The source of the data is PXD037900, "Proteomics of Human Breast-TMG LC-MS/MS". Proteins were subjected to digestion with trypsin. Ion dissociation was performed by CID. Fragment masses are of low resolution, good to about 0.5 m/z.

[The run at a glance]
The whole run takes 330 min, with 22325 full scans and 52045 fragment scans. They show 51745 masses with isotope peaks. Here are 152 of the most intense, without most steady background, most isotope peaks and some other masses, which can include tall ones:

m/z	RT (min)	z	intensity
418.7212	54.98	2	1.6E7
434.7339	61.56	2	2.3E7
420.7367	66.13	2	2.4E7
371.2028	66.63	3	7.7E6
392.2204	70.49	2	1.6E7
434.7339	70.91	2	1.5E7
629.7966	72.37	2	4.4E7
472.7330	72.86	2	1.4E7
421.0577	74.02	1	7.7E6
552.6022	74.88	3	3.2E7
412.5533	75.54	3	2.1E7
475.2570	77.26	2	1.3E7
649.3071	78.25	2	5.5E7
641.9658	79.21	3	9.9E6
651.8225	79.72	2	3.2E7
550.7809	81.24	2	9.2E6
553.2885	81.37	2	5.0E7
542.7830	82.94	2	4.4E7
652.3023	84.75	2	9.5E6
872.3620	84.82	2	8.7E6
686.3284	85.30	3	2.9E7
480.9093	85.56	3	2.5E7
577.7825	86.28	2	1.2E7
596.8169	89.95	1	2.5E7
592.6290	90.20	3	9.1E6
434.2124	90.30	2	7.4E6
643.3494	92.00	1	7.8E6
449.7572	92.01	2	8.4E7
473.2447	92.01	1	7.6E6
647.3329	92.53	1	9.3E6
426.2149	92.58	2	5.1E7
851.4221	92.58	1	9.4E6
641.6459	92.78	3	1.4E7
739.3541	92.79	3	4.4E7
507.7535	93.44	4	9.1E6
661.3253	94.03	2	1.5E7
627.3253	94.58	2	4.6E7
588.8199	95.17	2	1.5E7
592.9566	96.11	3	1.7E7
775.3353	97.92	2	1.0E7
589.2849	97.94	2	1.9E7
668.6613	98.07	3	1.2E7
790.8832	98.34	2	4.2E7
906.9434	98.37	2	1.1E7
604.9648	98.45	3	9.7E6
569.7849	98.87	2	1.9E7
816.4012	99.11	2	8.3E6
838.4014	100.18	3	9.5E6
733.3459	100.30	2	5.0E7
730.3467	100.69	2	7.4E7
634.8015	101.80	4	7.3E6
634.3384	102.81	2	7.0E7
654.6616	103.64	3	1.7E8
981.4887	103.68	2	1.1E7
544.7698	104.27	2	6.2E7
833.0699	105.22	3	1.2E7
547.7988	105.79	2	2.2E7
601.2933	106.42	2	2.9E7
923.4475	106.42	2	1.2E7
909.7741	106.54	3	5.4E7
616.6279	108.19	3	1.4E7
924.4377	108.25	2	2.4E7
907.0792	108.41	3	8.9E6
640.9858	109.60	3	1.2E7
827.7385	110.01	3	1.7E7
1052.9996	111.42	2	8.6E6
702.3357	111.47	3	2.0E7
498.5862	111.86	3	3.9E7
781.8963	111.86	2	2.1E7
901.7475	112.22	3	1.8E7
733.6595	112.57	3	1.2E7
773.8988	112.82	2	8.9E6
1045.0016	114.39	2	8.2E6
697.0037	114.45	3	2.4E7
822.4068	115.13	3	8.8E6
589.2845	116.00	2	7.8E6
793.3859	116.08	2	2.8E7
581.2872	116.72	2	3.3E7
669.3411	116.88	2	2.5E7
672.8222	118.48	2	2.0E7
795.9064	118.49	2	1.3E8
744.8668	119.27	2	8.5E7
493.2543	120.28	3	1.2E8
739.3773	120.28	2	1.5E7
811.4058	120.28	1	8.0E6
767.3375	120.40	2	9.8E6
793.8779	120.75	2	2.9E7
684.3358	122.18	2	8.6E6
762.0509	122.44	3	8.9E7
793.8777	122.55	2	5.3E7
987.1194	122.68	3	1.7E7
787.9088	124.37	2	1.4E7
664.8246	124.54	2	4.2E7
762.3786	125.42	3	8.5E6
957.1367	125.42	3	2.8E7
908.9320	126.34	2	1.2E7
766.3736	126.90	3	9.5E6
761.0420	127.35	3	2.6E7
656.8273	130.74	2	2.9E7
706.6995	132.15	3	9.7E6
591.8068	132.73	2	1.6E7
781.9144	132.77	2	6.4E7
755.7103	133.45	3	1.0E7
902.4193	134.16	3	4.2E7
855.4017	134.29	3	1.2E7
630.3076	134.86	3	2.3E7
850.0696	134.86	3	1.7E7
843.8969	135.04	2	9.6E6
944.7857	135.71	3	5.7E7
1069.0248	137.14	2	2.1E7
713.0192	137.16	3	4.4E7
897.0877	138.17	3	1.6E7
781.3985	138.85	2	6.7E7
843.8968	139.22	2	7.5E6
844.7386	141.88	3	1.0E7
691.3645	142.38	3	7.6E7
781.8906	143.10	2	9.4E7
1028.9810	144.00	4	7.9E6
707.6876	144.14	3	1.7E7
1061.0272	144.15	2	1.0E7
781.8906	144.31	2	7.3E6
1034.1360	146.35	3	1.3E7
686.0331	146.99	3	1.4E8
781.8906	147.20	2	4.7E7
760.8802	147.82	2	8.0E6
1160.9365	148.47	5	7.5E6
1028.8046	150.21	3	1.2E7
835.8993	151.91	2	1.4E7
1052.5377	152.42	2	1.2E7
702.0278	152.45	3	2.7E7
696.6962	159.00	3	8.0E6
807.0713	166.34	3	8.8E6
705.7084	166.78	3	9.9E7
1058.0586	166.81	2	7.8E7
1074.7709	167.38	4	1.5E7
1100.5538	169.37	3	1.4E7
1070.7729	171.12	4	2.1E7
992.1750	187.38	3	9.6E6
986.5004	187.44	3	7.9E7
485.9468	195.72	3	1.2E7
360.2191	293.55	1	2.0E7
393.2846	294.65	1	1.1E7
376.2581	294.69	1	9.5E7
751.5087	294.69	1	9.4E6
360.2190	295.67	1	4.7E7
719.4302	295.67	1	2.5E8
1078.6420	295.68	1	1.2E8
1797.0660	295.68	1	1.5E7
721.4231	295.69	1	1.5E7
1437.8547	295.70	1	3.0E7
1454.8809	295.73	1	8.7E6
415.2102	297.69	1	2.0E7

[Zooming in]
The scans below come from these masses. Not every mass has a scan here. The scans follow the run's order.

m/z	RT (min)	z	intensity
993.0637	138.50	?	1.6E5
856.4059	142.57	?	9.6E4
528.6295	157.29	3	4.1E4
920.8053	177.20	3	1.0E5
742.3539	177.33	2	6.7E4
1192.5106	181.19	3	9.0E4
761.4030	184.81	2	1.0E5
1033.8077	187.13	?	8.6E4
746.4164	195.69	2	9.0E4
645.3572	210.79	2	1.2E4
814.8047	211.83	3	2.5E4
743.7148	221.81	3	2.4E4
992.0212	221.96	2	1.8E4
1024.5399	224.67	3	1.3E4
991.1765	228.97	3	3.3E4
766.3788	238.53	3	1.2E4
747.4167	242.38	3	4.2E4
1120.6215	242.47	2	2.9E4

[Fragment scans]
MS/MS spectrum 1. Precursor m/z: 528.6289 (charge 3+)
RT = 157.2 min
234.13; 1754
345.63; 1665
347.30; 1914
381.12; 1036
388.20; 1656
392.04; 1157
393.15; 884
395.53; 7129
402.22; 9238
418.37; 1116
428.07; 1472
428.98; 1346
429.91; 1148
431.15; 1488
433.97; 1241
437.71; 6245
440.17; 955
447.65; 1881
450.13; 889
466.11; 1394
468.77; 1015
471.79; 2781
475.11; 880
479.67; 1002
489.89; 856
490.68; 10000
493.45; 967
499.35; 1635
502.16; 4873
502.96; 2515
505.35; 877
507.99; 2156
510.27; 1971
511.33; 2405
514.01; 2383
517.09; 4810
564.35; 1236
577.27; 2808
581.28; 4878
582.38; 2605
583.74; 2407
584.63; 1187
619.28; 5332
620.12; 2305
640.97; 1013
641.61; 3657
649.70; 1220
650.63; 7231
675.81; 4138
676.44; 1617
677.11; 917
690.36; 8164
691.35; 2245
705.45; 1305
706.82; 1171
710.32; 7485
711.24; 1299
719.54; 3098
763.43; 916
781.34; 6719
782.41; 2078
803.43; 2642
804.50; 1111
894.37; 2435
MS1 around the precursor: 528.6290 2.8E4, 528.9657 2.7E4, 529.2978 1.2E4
Candidates: {"RYTGVLLAEYALSK": 0.99}
Identified fragments:
y2	234.13
b6²⁺	345.63
y3	347.30
b7²⁺	402.22
y4	418.37
b8²⁺	437.71
y8²⁺	447.65
b9²⁺	502.16
b5	577.27
y5	581.28
b10²⁺	583.74
b11²⁺	619.28
b12²⁺	675.81
b6	690.36
b6 M+1	691.35
y6	710.32
y6 M+1	711.24
b13²⁺	719.54
y7	781.34
y7 M+1	782.41
b7	803.43
b7 M+1	804.50
y8	894.37

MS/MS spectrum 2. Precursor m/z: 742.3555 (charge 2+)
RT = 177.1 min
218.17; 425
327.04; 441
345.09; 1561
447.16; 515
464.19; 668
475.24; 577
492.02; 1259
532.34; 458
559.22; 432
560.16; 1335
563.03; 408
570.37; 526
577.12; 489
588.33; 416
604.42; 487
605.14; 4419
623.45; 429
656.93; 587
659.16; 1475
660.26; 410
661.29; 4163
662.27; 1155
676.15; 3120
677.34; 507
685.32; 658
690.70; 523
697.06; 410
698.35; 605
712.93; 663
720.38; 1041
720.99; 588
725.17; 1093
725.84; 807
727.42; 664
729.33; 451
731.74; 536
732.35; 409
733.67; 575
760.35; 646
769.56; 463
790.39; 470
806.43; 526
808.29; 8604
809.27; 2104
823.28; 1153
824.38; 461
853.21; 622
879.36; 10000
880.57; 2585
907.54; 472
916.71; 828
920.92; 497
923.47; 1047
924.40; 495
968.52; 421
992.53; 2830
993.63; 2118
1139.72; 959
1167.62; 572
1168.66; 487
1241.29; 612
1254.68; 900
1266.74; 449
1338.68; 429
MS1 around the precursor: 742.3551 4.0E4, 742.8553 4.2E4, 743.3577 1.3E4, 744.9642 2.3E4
Candidates: {"NDDFLAFTNEVAK": 0.99}
Identified fragments:
y2	218.17
b3-H2O	327.04
b3	345.09
a4	464.19
b4-NH3	475.24
b4	492.02
y5	560.16
y10²⁺	570.37
a5	577.12
b5-NH3	588.33
b5	605.14
b6-NH3	659.16
b6-NH3 M+1	660.26
y6	661.29
y6 M+1	662.27
b6	676.15
b6 M+1	677.34
y12²⁺	685.32
y7-H2O	790.39
y7	808.29
y7 M+1	809.27
b7	823.28
b7 M+1	824.38
y8	879.36
y9	992.53
y9 M+1	993.63
y10	1139.72
y11	1254.68

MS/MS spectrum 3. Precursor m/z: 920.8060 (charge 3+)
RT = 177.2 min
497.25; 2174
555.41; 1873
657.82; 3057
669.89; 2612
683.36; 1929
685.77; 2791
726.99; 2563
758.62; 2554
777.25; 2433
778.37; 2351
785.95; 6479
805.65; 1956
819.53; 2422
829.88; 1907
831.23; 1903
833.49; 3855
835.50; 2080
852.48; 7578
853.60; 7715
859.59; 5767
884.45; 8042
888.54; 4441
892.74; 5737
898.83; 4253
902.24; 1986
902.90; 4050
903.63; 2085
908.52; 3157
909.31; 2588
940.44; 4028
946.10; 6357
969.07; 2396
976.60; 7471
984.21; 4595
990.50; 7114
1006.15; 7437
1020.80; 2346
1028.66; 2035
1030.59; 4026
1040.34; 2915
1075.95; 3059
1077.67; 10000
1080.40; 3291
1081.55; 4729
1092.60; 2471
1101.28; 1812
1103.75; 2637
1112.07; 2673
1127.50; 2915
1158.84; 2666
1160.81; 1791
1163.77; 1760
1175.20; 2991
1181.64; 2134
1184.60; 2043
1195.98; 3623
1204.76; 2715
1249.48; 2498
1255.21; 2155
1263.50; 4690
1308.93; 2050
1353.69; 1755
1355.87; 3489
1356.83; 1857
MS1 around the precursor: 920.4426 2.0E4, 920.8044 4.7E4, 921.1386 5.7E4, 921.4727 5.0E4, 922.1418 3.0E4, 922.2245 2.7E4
Candidates: {"ANLGAQQSGLNSTINTLTSNNTALSAAK": 0.90}
Identified fragments:
b6	555.41
b7	683.36
b16-H2O²⁺	777.25
b16²⁺	785.95
b17-H2O²⁺	833.49
y18-H2O²⁺	902.24
b10	940.44
y10	976.60
y11	1077.67
b22²⁺	1101.28
y22²⁺	1103.75
y23-H2O²⁺	1158.84
b26-H2O²⁺	1263.50
b14	1355.87
b14 M+1	1356.83

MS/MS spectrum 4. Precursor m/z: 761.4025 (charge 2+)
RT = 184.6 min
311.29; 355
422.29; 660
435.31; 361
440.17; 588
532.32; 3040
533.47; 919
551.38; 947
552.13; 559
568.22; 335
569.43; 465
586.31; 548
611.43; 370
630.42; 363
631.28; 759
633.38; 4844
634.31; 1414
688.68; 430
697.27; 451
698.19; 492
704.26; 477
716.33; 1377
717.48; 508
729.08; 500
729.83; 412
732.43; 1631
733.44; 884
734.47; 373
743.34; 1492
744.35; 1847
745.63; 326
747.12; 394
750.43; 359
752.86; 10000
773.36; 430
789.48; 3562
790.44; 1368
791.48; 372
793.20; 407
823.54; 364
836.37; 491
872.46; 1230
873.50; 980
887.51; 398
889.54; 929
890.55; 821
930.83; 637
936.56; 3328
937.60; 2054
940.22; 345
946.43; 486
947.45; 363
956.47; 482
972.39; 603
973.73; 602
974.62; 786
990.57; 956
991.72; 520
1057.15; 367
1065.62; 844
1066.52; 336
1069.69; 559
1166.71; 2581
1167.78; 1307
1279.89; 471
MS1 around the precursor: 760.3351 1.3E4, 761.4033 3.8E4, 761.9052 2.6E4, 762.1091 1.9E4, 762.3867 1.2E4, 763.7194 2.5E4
Candidates: {"QNLTEFGVTPLFR": 0.50, "QNITEFGVTPLFR": 0.50}
Leucine and isoleucine cannot be told apart here.
Identified fragments (best match):
y3	435.31
b4-NH3	440.17
y4	532.32
b5-H2O	568.22
b5-NH3	569.43
b5	586.31
y5	633.38
y5 M+1	634.31
b6-NH3	716.33
b6-NH3 M+1	717.48
y6	732.43
b6	733.44
b6 M+1	734.47
p-H2O²⁺	752.86
b7-NH3	773.36
y7	789.48
b7	790.44
b7 M+1	791.48
b8-NH3	872.46
b8	889.54
y8	936.56
y8 M+1	937.60
b9	990.57
b9 M+1	991.72
y9	1065.62
y9 M+1	1066.52
b10-H2O	1069.69
y10	1166.71
y10 M+1	1167.78
y11	1279.89

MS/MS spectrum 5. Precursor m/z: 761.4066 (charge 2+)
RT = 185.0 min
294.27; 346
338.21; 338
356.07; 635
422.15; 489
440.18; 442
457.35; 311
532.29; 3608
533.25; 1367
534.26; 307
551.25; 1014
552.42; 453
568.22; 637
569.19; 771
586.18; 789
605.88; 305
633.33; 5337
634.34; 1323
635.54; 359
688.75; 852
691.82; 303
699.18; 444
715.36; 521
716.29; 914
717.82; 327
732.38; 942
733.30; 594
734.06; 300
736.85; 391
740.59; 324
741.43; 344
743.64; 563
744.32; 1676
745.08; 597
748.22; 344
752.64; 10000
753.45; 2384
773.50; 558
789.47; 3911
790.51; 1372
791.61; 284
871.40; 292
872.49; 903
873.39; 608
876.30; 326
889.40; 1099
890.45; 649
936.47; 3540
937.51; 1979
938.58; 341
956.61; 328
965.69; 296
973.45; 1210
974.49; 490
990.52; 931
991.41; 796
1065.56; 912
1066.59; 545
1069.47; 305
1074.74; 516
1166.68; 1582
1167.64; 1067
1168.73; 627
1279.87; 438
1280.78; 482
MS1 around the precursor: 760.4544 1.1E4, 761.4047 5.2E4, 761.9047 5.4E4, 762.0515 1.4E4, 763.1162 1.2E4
Candidates: {"QNLTEFGVTPLFR": 0.50, "QNITEFGVTPLFR": 0.50}
Leucine and isoleucine cannot be told apart here.
Identified fragments (best match):
b3-H2O	338.21
b3	356.07
b4-NH3	440.18
b4	457.35
y4	532.29
y4 M+1	533.25
b5-H2O	568.22
b5-NH3	569.19
b5	586.18
y5	633.33
y5 M+1	634.34
b6-NH3	716.29
y6	732.38
b6	733.30
p-H2O²⁺	752.64
y7	789.47
y7 M+1	790.51
b8-H2O	871.40
b8-NH3	872.49
b8-NH3 M+1	873.39
b8	889.40
b8 M+1	890.45
y8	936.47
y8 M+1	937.51
b9-NH3	973.45
b9-NH3 M+1	974.49
b9	990.52
y9	1065.56
y9 M+1	1066.59
b10-H2O	1069.47
y10	1166.68
y10 M+1	1167.64

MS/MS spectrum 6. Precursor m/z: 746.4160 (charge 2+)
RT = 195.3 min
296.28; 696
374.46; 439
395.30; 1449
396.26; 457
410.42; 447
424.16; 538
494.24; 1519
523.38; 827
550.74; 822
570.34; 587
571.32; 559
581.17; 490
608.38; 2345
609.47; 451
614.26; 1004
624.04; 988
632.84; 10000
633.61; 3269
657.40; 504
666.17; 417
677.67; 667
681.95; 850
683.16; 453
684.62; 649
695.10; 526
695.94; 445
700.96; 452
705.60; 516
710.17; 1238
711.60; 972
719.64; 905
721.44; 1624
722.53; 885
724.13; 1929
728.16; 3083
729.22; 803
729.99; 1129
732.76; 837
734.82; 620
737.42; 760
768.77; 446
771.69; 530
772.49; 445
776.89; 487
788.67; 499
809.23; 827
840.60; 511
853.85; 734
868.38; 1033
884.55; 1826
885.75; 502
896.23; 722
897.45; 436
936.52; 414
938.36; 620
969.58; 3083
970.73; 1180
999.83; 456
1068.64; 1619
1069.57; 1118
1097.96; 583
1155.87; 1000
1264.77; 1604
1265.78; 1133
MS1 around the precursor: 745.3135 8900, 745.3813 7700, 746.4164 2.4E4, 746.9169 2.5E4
Candidates: {"INPVVTFLNVGYR": 0.99}
Identified fragments:
y3	395.30
b4	424.16
y4	494.24
b5	523.38
y5	608.38
y5 M+1	609.47
y11-H2O²⁺	624.04
y11²⁺	632.84
y6	721.44
y6 M+1	722.53
p-H2O²⁺	737.42
y7	868.38
b8	884.55
b8 M+1	885.75
y8	969.58
y8 M+1	970.73
y9	1068.64
y9 M+1	1069.57
y11	1264.77
y11 M+1	1265.78

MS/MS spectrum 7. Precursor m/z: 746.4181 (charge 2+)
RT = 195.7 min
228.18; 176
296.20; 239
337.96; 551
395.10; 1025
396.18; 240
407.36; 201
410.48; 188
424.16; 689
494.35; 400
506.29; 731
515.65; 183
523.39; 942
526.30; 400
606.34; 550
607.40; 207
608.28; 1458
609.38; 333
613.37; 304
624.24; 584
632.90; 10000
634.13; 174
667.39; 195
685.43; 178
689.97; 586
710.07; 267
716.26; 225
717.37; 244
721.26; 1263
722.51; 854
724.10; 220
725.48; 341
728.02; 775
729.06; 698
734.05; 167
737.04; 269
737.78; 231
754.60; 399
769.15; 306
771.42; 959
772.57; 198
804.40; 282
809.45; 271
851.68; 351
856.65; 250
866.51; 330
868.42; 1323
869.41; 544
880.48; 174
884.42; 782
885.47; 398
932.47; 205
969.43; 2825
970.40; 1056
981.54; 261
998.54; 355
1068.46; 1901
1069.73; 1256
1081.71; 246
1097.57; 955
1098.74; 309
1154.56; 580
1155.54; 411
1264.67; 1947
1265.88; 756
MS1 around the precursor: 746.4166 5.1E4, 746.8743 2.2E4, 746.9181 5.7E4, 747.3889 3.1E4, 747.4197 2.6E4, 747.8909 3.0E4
Same precursor as scan 6 and at about the same time. Recurring here: scan 6's y3, y5, y6, y7, y8, y9, y11 and y11²⁺.
Candidates: {"INPVVTFLNVGYR": 0.99}
Identified fragments:
y2	337.96
y3	395.10
b4	424.16
b5-NH3	506.29
b5	523.39
b6-H2O	606.34
y5	608.28
y5 M+1	609.38
b6	624.24
y11²⁺	632.90
y12²⁺	689.97
y6	721.26
b7	771.42
b7 M+1	772.57
b8-H2O	866.51
y7	868.42
y7 M+1	869.41
b8	884.42
b8 M+1	885.47
y8	969.43
y8 M+1	970.40
b9-NH3	981.54
b9	998.54
y9	1068.46
b10	1097.57
b10 M+1	1098.74
b11	1154.56
b11 M+1	1155.54
y11	1264.67

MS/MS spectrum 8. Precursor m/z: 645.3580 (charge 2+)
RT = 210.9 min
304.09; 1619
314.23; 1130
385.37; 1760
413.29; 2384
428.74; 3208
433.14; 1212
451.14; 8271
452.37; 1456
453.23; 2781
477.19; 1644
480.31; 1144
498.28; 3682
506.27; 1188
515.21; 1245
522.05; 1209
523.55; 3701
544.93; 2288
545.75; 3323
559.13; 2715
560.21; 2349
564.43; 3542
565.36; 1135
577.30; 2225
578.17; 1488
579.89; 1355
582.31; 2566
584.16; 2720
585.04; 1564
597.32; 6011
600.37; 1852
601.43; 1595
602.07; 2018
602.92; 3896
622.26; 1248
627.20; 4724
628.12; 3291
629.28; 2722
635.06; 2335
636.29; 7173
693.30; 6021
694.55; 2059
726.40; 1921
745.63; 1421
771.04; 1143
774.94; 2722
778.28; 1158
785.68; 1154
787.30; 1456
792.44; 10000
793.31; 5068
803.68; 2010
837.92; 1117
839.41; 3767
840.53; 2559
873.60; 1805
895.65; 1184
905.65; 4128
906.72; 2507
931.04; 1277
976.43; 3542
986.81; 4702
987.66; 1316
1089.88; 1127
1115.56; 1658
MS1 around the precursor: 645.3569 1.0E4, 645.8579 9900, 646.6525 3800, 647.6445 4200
Candidates: {"AELALVELFER": 0.99}
Identified fragments:
y2	304.09
b3	314.23
b4	385.37
y3-H2O	433.14
y3	451.14
y7²⁺	453.23
b5-H2O	480.31
b5	498.28
y9²⁺	545.75
y4	564.43
y4 M+1	565.36
b6	597.32
p-H2O²⁺	636.29
y5	693.30
b7	726.40
y6	792.44
y6 M+1	793.31
b8	839.41
b8 M+1	840.53
y7	905.65
y7 M+1	906.72
y8	976.43
b10	1115.56

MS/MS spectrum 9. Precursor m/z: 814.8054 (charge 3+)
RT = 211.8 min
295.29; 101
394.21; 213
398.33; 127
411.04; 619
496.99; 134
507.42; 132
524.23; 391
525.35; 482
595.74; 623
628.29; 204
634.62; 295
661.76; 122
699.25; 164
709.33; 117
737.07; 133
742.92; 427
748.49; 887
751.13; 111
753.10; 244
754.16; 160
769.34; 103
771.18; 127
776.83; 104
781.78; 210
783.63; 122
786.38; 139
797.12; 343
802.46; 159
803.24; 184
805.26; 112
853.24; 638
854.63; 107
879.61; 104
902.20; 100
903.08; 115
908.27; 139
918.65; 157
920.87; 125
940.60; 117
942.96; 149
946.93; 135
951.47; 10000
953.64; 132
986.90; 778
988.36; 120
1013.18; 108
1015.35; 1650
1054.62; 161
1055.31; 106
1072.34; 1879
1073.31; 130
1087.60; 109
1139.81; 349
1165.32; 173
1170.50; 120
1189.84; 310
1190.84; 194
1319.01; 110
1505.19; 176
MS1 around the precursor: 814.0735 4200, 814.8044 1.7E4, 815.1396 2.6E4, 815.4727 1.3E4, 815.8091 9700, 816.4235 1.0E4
Candidates: {"LSVNGAPVTVSVEPHTLLVQLLR": 0.99}
Identified fragments:
b6-H2O	524.23
b6-NH3	525.35
y10²⁺	595.74
y5	628.29
y17³⁺	634.62
y21³⁺	748.49
y13²⁺	753.10
y15²⁺	853.24
y17²⁺	951.47
y18²⁺	986.90
y19²⁺	1015.35
y20²⁺	1072.34
y10	1189.84
y10 M+1	1190.84

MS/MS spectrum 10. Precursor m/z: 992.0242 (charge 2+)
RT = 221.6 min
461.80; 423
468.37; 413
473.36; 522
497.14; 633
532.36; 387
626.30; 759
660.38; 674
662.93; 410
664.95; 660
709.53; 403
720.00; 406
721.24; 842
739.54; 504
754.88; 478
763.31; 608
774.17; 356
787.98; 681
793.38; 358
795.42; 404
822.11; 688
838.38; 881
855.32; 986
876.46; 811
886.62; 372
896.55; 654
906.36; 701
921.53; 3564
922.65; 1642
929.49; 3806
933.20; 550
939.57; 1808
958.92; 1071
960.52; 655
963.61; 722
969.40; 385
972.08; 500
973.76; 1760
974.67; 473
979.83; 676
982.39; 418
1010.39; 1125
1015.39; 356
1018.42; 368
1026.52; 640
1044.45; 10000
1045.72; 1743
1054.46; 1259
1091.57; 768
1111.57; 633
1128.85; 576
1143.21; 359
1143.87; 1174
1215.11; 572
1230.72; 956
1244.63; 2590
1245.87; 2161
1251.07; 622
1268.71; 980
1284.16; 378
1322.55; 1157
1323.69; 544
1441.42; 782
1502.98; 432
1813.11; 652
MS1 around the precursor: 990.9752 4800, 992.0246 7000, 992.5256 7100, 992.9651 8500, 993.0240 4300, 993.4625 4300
Candidates: {"LYFSDLTVDPATGTITLR": 0.90}
Identified fragments:
b5	626.30
y6	660.38
b6-H2O	721.24
b8-H2O	921.53
b8-H2O M+1	922.65
y9	929.49
b8	939.57
y10	1044.45
b9	1054.46
y11	1143.87
y12	1244.63

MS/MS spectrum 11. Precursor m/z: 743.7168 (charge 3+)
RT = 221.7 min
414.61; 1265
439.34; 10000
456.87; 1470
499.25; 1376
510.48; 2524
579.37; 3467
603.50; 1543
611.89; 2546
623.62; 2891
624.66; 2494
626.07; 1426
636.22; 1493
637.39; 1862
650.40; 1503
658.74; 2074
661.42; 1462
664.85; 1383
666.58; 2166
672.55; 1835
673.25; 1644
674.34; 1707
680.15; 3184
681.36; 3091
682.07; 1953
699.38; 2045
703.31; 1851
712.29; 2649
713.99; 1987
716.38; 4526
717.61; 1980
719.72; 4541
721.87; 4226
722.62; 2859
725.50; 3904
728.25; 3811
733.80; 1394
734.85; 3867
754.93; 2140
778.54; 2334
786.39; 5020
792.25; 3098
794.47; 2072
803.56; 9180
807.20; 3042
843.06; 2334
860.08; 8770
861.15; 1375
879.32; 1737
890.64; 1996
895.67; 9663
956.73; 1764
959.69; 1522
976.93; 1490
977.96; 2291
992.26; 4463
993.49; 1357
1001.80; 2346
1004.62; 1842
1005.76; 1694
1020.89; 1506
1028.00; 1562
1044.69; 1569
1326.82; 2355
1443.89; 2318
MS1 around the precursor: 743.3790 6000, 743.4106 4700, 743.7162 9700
Candidates: {"VQLDAFNAGQIDAVYLAYTR isolated at M+1": 0.90}
Identified fragments:
y3	439.34
y4	510.48
b11²⁺	579.37
y5	623.62
b13²⁺	672.55
b6	674.34
b14²⁺	721.87
y6	786.39
b15²⁺	803.56
b16²⁺	860.08
b17²⁺	895.67
y8	956.73
b19²⁺	1028.00
b10	1044.69

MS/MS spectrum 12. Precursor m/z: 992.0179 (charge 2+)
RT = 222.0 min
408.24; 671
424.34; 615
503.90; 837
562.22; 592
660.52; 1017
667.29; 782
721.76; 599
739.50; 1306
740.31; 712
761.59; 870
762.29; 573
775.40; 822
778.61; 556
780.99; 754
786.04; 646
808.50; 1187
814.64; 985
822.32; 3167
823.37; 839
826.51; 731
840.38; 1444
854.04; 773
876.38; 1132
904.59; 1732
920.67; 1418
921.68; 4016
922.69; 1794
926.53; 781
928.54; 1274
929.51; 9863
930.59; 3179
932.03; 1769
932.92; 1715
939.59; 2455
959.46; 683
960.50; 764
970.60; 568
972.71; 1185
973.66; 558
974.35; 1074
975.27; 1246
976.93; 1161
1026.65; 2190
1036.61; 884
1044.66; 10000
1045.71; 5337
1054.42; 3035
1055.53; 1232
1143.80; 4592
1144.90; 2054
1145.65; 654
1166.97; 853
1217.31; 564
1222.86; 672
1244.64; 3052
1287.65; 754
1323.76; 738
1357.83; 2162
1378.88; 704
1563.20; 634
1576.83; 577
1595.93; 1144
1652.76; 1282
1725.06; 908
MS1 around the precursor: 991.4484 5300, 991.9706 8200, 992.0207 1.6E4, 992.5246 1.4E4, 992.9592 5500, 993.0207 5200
Same precursor as scan 10 and at about the same time. The peaks in common include scan 10's b8, b9, y6, y9, y10, y11 and y12.
Candidates: {"LYFSDLTVDPATGTITLR": 0.99}
Identified fragments:
b3	424.34
y6	660.52
b6	739.50
b6 M+1	740.31
y7	761.59
y8-H2O	814.64
b7-H2O	822.32
b7-H2O M+1	823.37
b7	840.38
y16²⁺	854.04
b8-H2O	921.68
b8-H2O M+1	922.69
y17-H2O²⁺	926.53
y9	929.51
y9 M+1	930.59
b8	939.59
y10-H2O or a9	1026.65
b9-H2O	1036.61
y10	1044.66
y10 M+1	1045.71
b9	1054.42
b9 M+1	1055.53
y11	1143.80
y11 M+1	1144.90
b11	1222.86
y12	1244.64
b12	1323.76
y13	1357.83
b15-H2O	1576.83

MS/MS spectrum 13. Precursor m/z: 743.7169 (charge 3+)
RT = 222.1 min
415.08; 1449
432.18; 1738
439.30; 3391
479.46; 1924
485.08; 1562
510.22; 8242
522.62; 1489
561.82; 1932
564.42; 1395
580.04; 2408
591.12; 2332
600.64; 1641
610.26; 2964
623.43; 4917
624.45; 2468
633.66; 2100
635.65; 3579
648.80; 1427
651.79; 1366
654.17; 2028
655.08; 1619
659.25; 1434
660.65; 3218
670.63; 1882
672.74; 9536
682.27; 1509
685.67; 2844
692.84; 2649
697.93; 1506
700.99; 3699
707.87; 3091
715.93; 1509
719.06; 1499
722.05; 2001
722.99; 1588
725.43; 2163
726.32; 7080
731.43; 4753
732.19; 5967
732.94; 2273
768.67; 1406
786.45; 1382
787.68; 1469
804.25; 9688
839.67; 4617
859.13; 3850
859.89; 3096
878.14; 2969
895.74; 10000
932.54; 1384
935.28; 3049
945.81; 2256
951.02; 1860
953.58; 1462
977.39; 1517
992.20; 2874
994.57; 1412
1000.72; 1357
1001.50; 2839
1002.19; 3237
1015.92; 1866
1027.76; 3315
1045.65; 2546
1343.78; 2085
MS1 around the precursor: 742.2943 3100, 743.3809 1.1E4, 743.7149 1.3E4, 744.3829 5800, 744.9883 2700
Candidates: {"VQLDAFNAGQIDAVYLAYTR isolated at M+1": 0.85, "anything else": 0.15}
Identified fragments:
y3	439.30
y4	510.22
y5	623.43
y5 M+1	624.45
b13²⁺	672.74
y12²⁺	685.67
b14²⁺	722.05
y6	786.45
b17²⁺	895.74
b18²⁺	977.39
y18²⁺	1001.50
b19²⁺	1027.76
b13	1343.78

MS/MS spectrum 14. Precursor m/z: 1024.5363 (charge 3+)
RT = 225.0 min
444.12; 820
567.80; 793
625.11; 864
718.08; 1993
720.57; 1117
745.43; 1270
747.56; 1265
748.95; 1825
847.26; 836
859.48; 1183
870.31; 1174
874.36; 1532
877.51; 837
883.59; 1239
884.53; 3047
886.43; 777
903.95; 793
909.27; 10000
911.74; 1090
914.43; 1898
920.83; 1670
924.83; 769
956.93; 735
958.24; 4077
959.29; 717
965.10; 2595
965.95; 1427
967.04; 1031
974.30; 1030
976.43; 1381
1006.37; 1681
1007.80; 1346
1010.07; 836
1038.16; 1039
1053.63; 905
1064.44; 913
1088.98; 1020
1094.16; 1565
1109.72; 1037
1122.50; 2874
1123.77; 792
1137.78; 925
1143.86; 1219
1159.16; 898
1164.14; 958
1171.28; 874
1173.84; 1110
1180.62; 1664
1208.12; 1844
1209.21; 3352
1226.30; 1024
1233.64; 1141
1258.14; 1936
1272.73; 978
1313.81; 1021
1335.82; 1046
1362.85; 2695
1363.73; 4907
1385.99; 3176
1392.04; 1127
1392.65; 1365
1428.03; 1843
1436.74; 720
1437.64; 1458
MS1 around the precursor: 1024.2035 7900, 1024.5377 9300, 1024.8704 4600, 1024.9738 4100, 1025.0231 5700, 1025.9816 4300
Candidates: {"AQFPLVGDPTHALTNAFGVHIPEEGLALR isolated at M+1": 0.70, "AQFPLVGDPTHALTN[+0.9840]AFGVHIPEEGLALR": 0.15, "AQ[+0.9840]FPLVGDPTHALTNAFGVHIPEEGLALR": 0.05}
A deamidated peptide is hard to tell from a heavier isotope of the unmodified one.
Identified fragments (best match):
b4	444.12
y10²⁺	567.80
y8	884.53
y26³⁺	909.27
y27³⁺	958.24
b21²⁺	1094.16
y21²⁺	1122.50
y23²⁺	1208.12
y11	1233.64
y24²⁺	1258.14
y12-H2O	1272.73
y26²⁺	1362.85
b27²⁺	1392.65
y27²⁺	1436.74
y13	1437.64

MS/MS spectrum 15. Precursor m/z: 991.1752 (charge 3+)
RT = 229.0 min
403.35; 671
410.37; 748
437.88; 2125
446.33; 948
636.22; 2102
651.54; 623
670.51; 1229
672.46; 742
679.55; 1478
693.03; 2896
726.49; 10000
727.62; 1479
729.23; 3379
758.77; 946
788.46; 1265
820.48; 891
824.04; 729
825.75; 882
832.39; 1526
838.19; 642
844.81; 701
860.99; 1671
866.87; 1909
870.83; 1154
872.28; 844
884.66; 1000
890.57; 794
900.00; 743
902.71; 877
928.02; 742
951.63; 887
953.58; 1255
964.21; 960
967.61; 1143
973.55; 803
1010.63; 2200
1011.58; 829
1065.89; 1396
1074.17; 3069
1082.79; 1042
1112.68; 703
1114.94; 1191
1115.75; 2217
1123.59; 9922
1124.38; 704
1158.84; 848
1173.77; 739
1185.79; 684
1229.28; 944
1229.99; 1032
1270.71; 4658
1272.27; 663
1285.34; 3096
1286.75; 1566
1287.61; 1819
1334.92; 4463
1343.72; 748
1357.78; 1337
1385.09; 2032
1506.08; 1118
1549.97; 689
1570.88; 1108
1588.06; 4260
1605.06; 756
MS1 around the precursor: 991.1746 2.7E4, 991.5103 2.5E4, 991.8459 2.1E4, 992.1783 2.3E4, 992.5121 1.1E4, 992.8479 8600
Candidates: {"DVDLFNKPEDIAVMNPYGQVPILVER": 0.99}
Identified fragments:
y3	403.35
y11²⁺	636.22
b12²⁺	679.55
y12²⁺	693.03
y6	726.49
y6 M+1	727.62
b13²⁺	729.23
y13²⁺	758.77
y7	825.75
b7	832.39
y8	953.58
y9	1010.63
y9 M+1	1011.58
b19²⁺	1074.17
b20²⁺	1123.59
y11	1270.71
b23²⁺	1285.34
b11	1286.75
b24²⁺	1334.92
b12	1357.78
b14	1588.06

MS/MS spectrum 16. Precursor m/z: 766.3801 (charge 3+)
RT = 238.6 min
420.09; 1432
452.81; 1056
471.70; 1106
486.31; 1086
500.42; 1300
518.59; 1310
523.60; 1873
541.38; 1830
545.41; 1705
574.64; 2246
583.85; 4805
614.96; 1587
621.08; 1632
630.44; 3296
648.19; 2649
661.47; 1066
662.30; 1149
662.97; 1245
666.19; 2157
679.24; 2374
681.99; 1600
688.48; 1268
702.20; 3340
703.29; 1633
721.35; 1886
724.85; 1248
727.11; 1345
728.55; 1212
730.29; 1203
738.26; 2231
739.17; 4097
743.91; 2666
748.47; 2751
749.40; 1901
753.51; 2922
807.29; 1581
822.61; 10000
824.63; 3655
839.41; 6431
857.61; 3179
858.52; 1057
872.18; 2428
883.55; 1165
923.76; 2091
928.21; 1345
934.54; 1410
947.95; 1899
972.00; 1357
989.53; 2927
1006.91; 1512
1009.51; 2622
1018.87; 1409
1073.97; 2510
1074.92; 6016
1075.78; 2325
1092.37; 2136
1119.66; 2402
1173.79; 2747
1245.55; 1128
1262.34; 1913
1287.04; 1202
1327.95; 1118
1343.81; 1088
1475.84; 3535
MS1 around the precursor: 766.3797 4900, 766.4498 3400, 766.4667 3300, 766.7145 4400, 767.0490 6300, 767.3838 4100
Candidates: {"NVFYTGAAPNQQAIPAVEYLM": 0.40, "anything else": 0.60}
Identified fragments:
b10²⁺	518.59
b13²⁺	681.99
b7	753.51
y7 or b16²⁺	822.61
b8	824.63
b17²⁺	872.18
b20²⁺	1074.92
b14	1475.84

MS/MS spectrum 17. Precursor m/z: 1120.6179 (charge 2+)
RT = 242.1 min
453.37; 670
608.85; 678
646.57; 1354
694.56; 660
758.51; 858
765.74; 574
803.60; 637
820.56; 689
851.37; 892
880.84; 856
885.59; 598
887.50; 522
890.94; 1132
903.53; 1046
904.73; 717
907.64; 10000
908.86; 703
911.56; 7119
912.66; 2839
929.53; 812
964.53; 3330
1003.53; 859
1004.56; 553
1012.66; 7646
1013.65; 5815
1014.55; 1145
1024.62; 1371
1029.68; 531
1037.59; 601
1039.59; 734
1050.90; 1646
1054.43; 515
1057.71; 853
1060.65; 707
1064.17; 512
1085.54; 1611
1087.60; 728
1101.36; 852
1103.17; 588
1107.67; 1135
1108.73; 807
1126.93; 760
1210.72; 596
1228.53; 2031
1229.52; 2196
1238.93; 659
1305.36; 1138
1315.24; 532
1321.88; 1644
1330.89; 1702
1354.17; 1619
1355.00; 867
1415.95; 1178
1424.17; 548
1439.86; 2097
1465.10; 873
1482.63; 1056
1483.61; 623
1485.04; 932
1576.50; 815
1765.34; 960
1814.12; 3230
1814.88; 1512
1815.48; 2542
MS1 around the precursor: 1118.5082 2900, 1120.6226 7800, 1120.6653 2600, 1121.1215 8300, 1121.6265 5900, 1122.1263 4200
Candidates: {"AEILPAYEDILTPEALALVAK": 0.90}
Identified fragments:
b7	758.51
b8	887.50
y17²⁺	907.64
y9	911.56
y9 M+1	912.66
y18²⁺	964.53
y10	1012.66
y10 M+1	1013.65
y20²⁺	1085.54
a10	1087.60
y11-H2O	1107.67
y11-H2O M+1	1108.73
b11-H2O	1210.72
b11	1228.53
y12	1238.93
y14	1482.63
y14 M+1	1483.61
y17	1814.12

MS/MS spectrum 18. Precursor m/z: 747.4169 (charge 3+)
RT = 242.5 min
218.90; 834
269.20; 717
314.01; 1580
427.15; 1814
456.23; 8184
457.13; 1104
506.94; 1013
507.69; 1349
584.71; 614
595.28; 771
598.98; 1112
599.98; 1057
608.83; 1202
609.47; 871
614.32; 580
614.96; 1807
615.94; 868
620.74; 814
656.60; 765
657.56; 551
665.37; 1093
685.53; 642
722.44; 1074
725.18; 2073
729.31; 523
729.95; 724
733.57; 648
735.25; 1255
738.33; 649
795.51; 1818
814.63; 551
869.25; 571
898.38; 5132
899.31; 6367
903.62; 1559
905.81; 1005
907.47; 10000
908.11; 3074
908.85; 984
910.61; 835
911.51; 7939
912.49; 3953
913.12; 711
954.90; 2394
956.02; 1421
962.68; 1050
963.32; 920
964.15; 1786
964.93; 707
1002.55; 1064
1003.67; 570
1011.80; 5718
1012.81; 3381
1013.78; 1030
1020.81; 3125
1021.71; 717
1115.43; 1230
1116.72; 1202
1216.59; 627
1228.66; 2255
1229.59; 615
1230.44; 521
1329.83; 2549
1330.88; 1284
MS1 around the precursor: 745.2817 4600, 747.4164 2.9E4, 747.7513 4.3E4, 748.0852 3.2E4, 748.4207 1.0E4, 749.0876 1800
Same neutral mass as scan 17, at another charge and at about the same time. The peaks in common include scan 17's b11, y9, y17²⁺ and y18²⁺.
Candidates: {"AEILPAYEDILTPEALALVAK": 0.99}
Identified fragments:
b3	314.01
b4	427.15
y9²⁺	456.23
y10²⁺	506.94
b6	595.28
y6	614.32
b11²⁺	614.96
b12²⁺	665.37
y7	685.53
b17²⁺	905.81
y17²⁺	907.47
y9	911.51
y9 M+1	912.49
b18²⁺	962.68
y18²⁺	964.15
b9	1002.55
b9 M+1	1003.67
b19²⁺ or y19-H2O²⁺	1011.80
y19²⁺	1020.81
b10	1115.43
b11	1228.66
b11 M+1	1229.59
b12	1329.83
b12 M+1	1330.88

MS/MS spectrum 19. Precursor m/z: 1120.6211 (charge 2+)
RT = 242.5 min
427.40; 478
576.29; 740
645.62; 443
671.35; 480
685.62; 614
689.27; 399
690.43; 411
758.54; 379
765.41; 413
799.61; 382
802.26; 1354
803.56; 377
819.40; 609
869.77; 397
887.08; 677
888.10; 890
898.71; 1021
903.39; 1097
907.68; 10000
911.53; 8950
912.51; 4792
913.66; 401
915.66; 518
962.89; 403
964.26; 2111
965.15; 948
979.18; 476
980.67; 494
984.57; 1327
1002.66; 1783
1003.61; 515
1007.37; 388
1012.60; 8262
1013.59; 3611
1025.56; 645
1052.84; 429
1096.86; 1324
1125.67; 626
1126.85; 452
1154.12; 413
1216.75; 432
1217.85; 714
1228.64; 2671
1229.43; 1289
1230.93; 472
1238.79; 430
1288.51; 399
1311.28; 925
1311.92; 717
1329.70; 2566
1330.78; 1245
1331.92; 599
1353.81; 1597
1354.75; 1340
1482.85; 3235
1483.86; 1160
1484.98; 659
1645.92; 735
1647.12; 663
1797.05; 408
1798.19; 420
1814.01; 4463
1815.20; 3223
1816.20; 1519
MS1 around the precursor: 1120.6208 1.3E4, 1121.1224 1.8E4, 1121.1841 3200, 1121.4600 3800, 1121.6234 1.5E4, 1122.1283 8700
The same neutral mass as scan 18, in a different charge state and at about the same time. The peaks in common include that scan's b4, b9, b11, b12, y7, y9, y17²⁺ and y18²⁺.
Candidates: {"AEILPAYEDILTPEALALVAK": 0.99}
Identified fragments:
b4	427.40
y7	685.62
b7	758.54
y17-H2O²⁺	898.71
y17²⁺	907.68
y9	911.53
y9 M+1	912.51
y18²⁺	964.26
b9-H2O	984.57
b9	1002.66
b9 M+1	1003.61
y10	1012.60
y10 M+1	1013.59
y11	1125.67
y11 M+1	1126.85
b11	1228.64
y12	1238.79
b12	1329.70
b12 M+1	1330.78
y13	1353.81
y13 M+1	1354.75
y14	1482.85
y14 M+1	1483.86
y15	1645.92
y17-NH3	1797.05
y17-NH3 M+1	1798.19
y17	1814.01
y17 M+1	1815.20

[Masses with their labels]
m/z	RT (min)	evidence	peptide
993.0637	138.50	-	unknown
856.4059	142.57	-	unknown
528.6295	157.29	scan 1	RYTGVLLAEYALSK
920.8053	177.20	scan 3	ANLGAQQSGLNSTINTLTSNNTALSAAK
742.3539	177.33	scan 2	NDDFLAFTNEVAK
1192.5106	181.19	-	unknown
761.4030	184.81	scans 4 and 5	QNLTEFGVTPLFR (I or L uncertain)
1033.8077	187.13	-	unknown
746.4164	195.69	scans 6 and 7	INPVVTFLNVGYR
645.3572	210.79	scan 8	AELALVELFER
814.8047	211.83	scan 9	LSVNGAPVTVSVEPHTLLVQLLR
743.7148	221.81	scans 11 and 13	VQLDAFNAGQIDAVYLAYTR isolated at M+1
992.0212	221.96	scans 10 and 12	LYFSDLTVDPATGTITLR
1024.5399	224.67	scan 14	AQFPLVGDPTHALTNAFGVHIPEEGLALR isolated at M+1 (uncertain)
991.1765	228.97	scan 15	DVDLFNKPEDIAVMNPYGQVPILVER
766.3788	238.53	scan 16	NVFYTGAAPNQQAIPAVEYLM (only a guess)
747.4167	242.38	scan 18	AEILPAYEDILTPEALALVAK
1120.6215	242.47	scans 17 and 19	AEILPAYEDILTPEALALVAK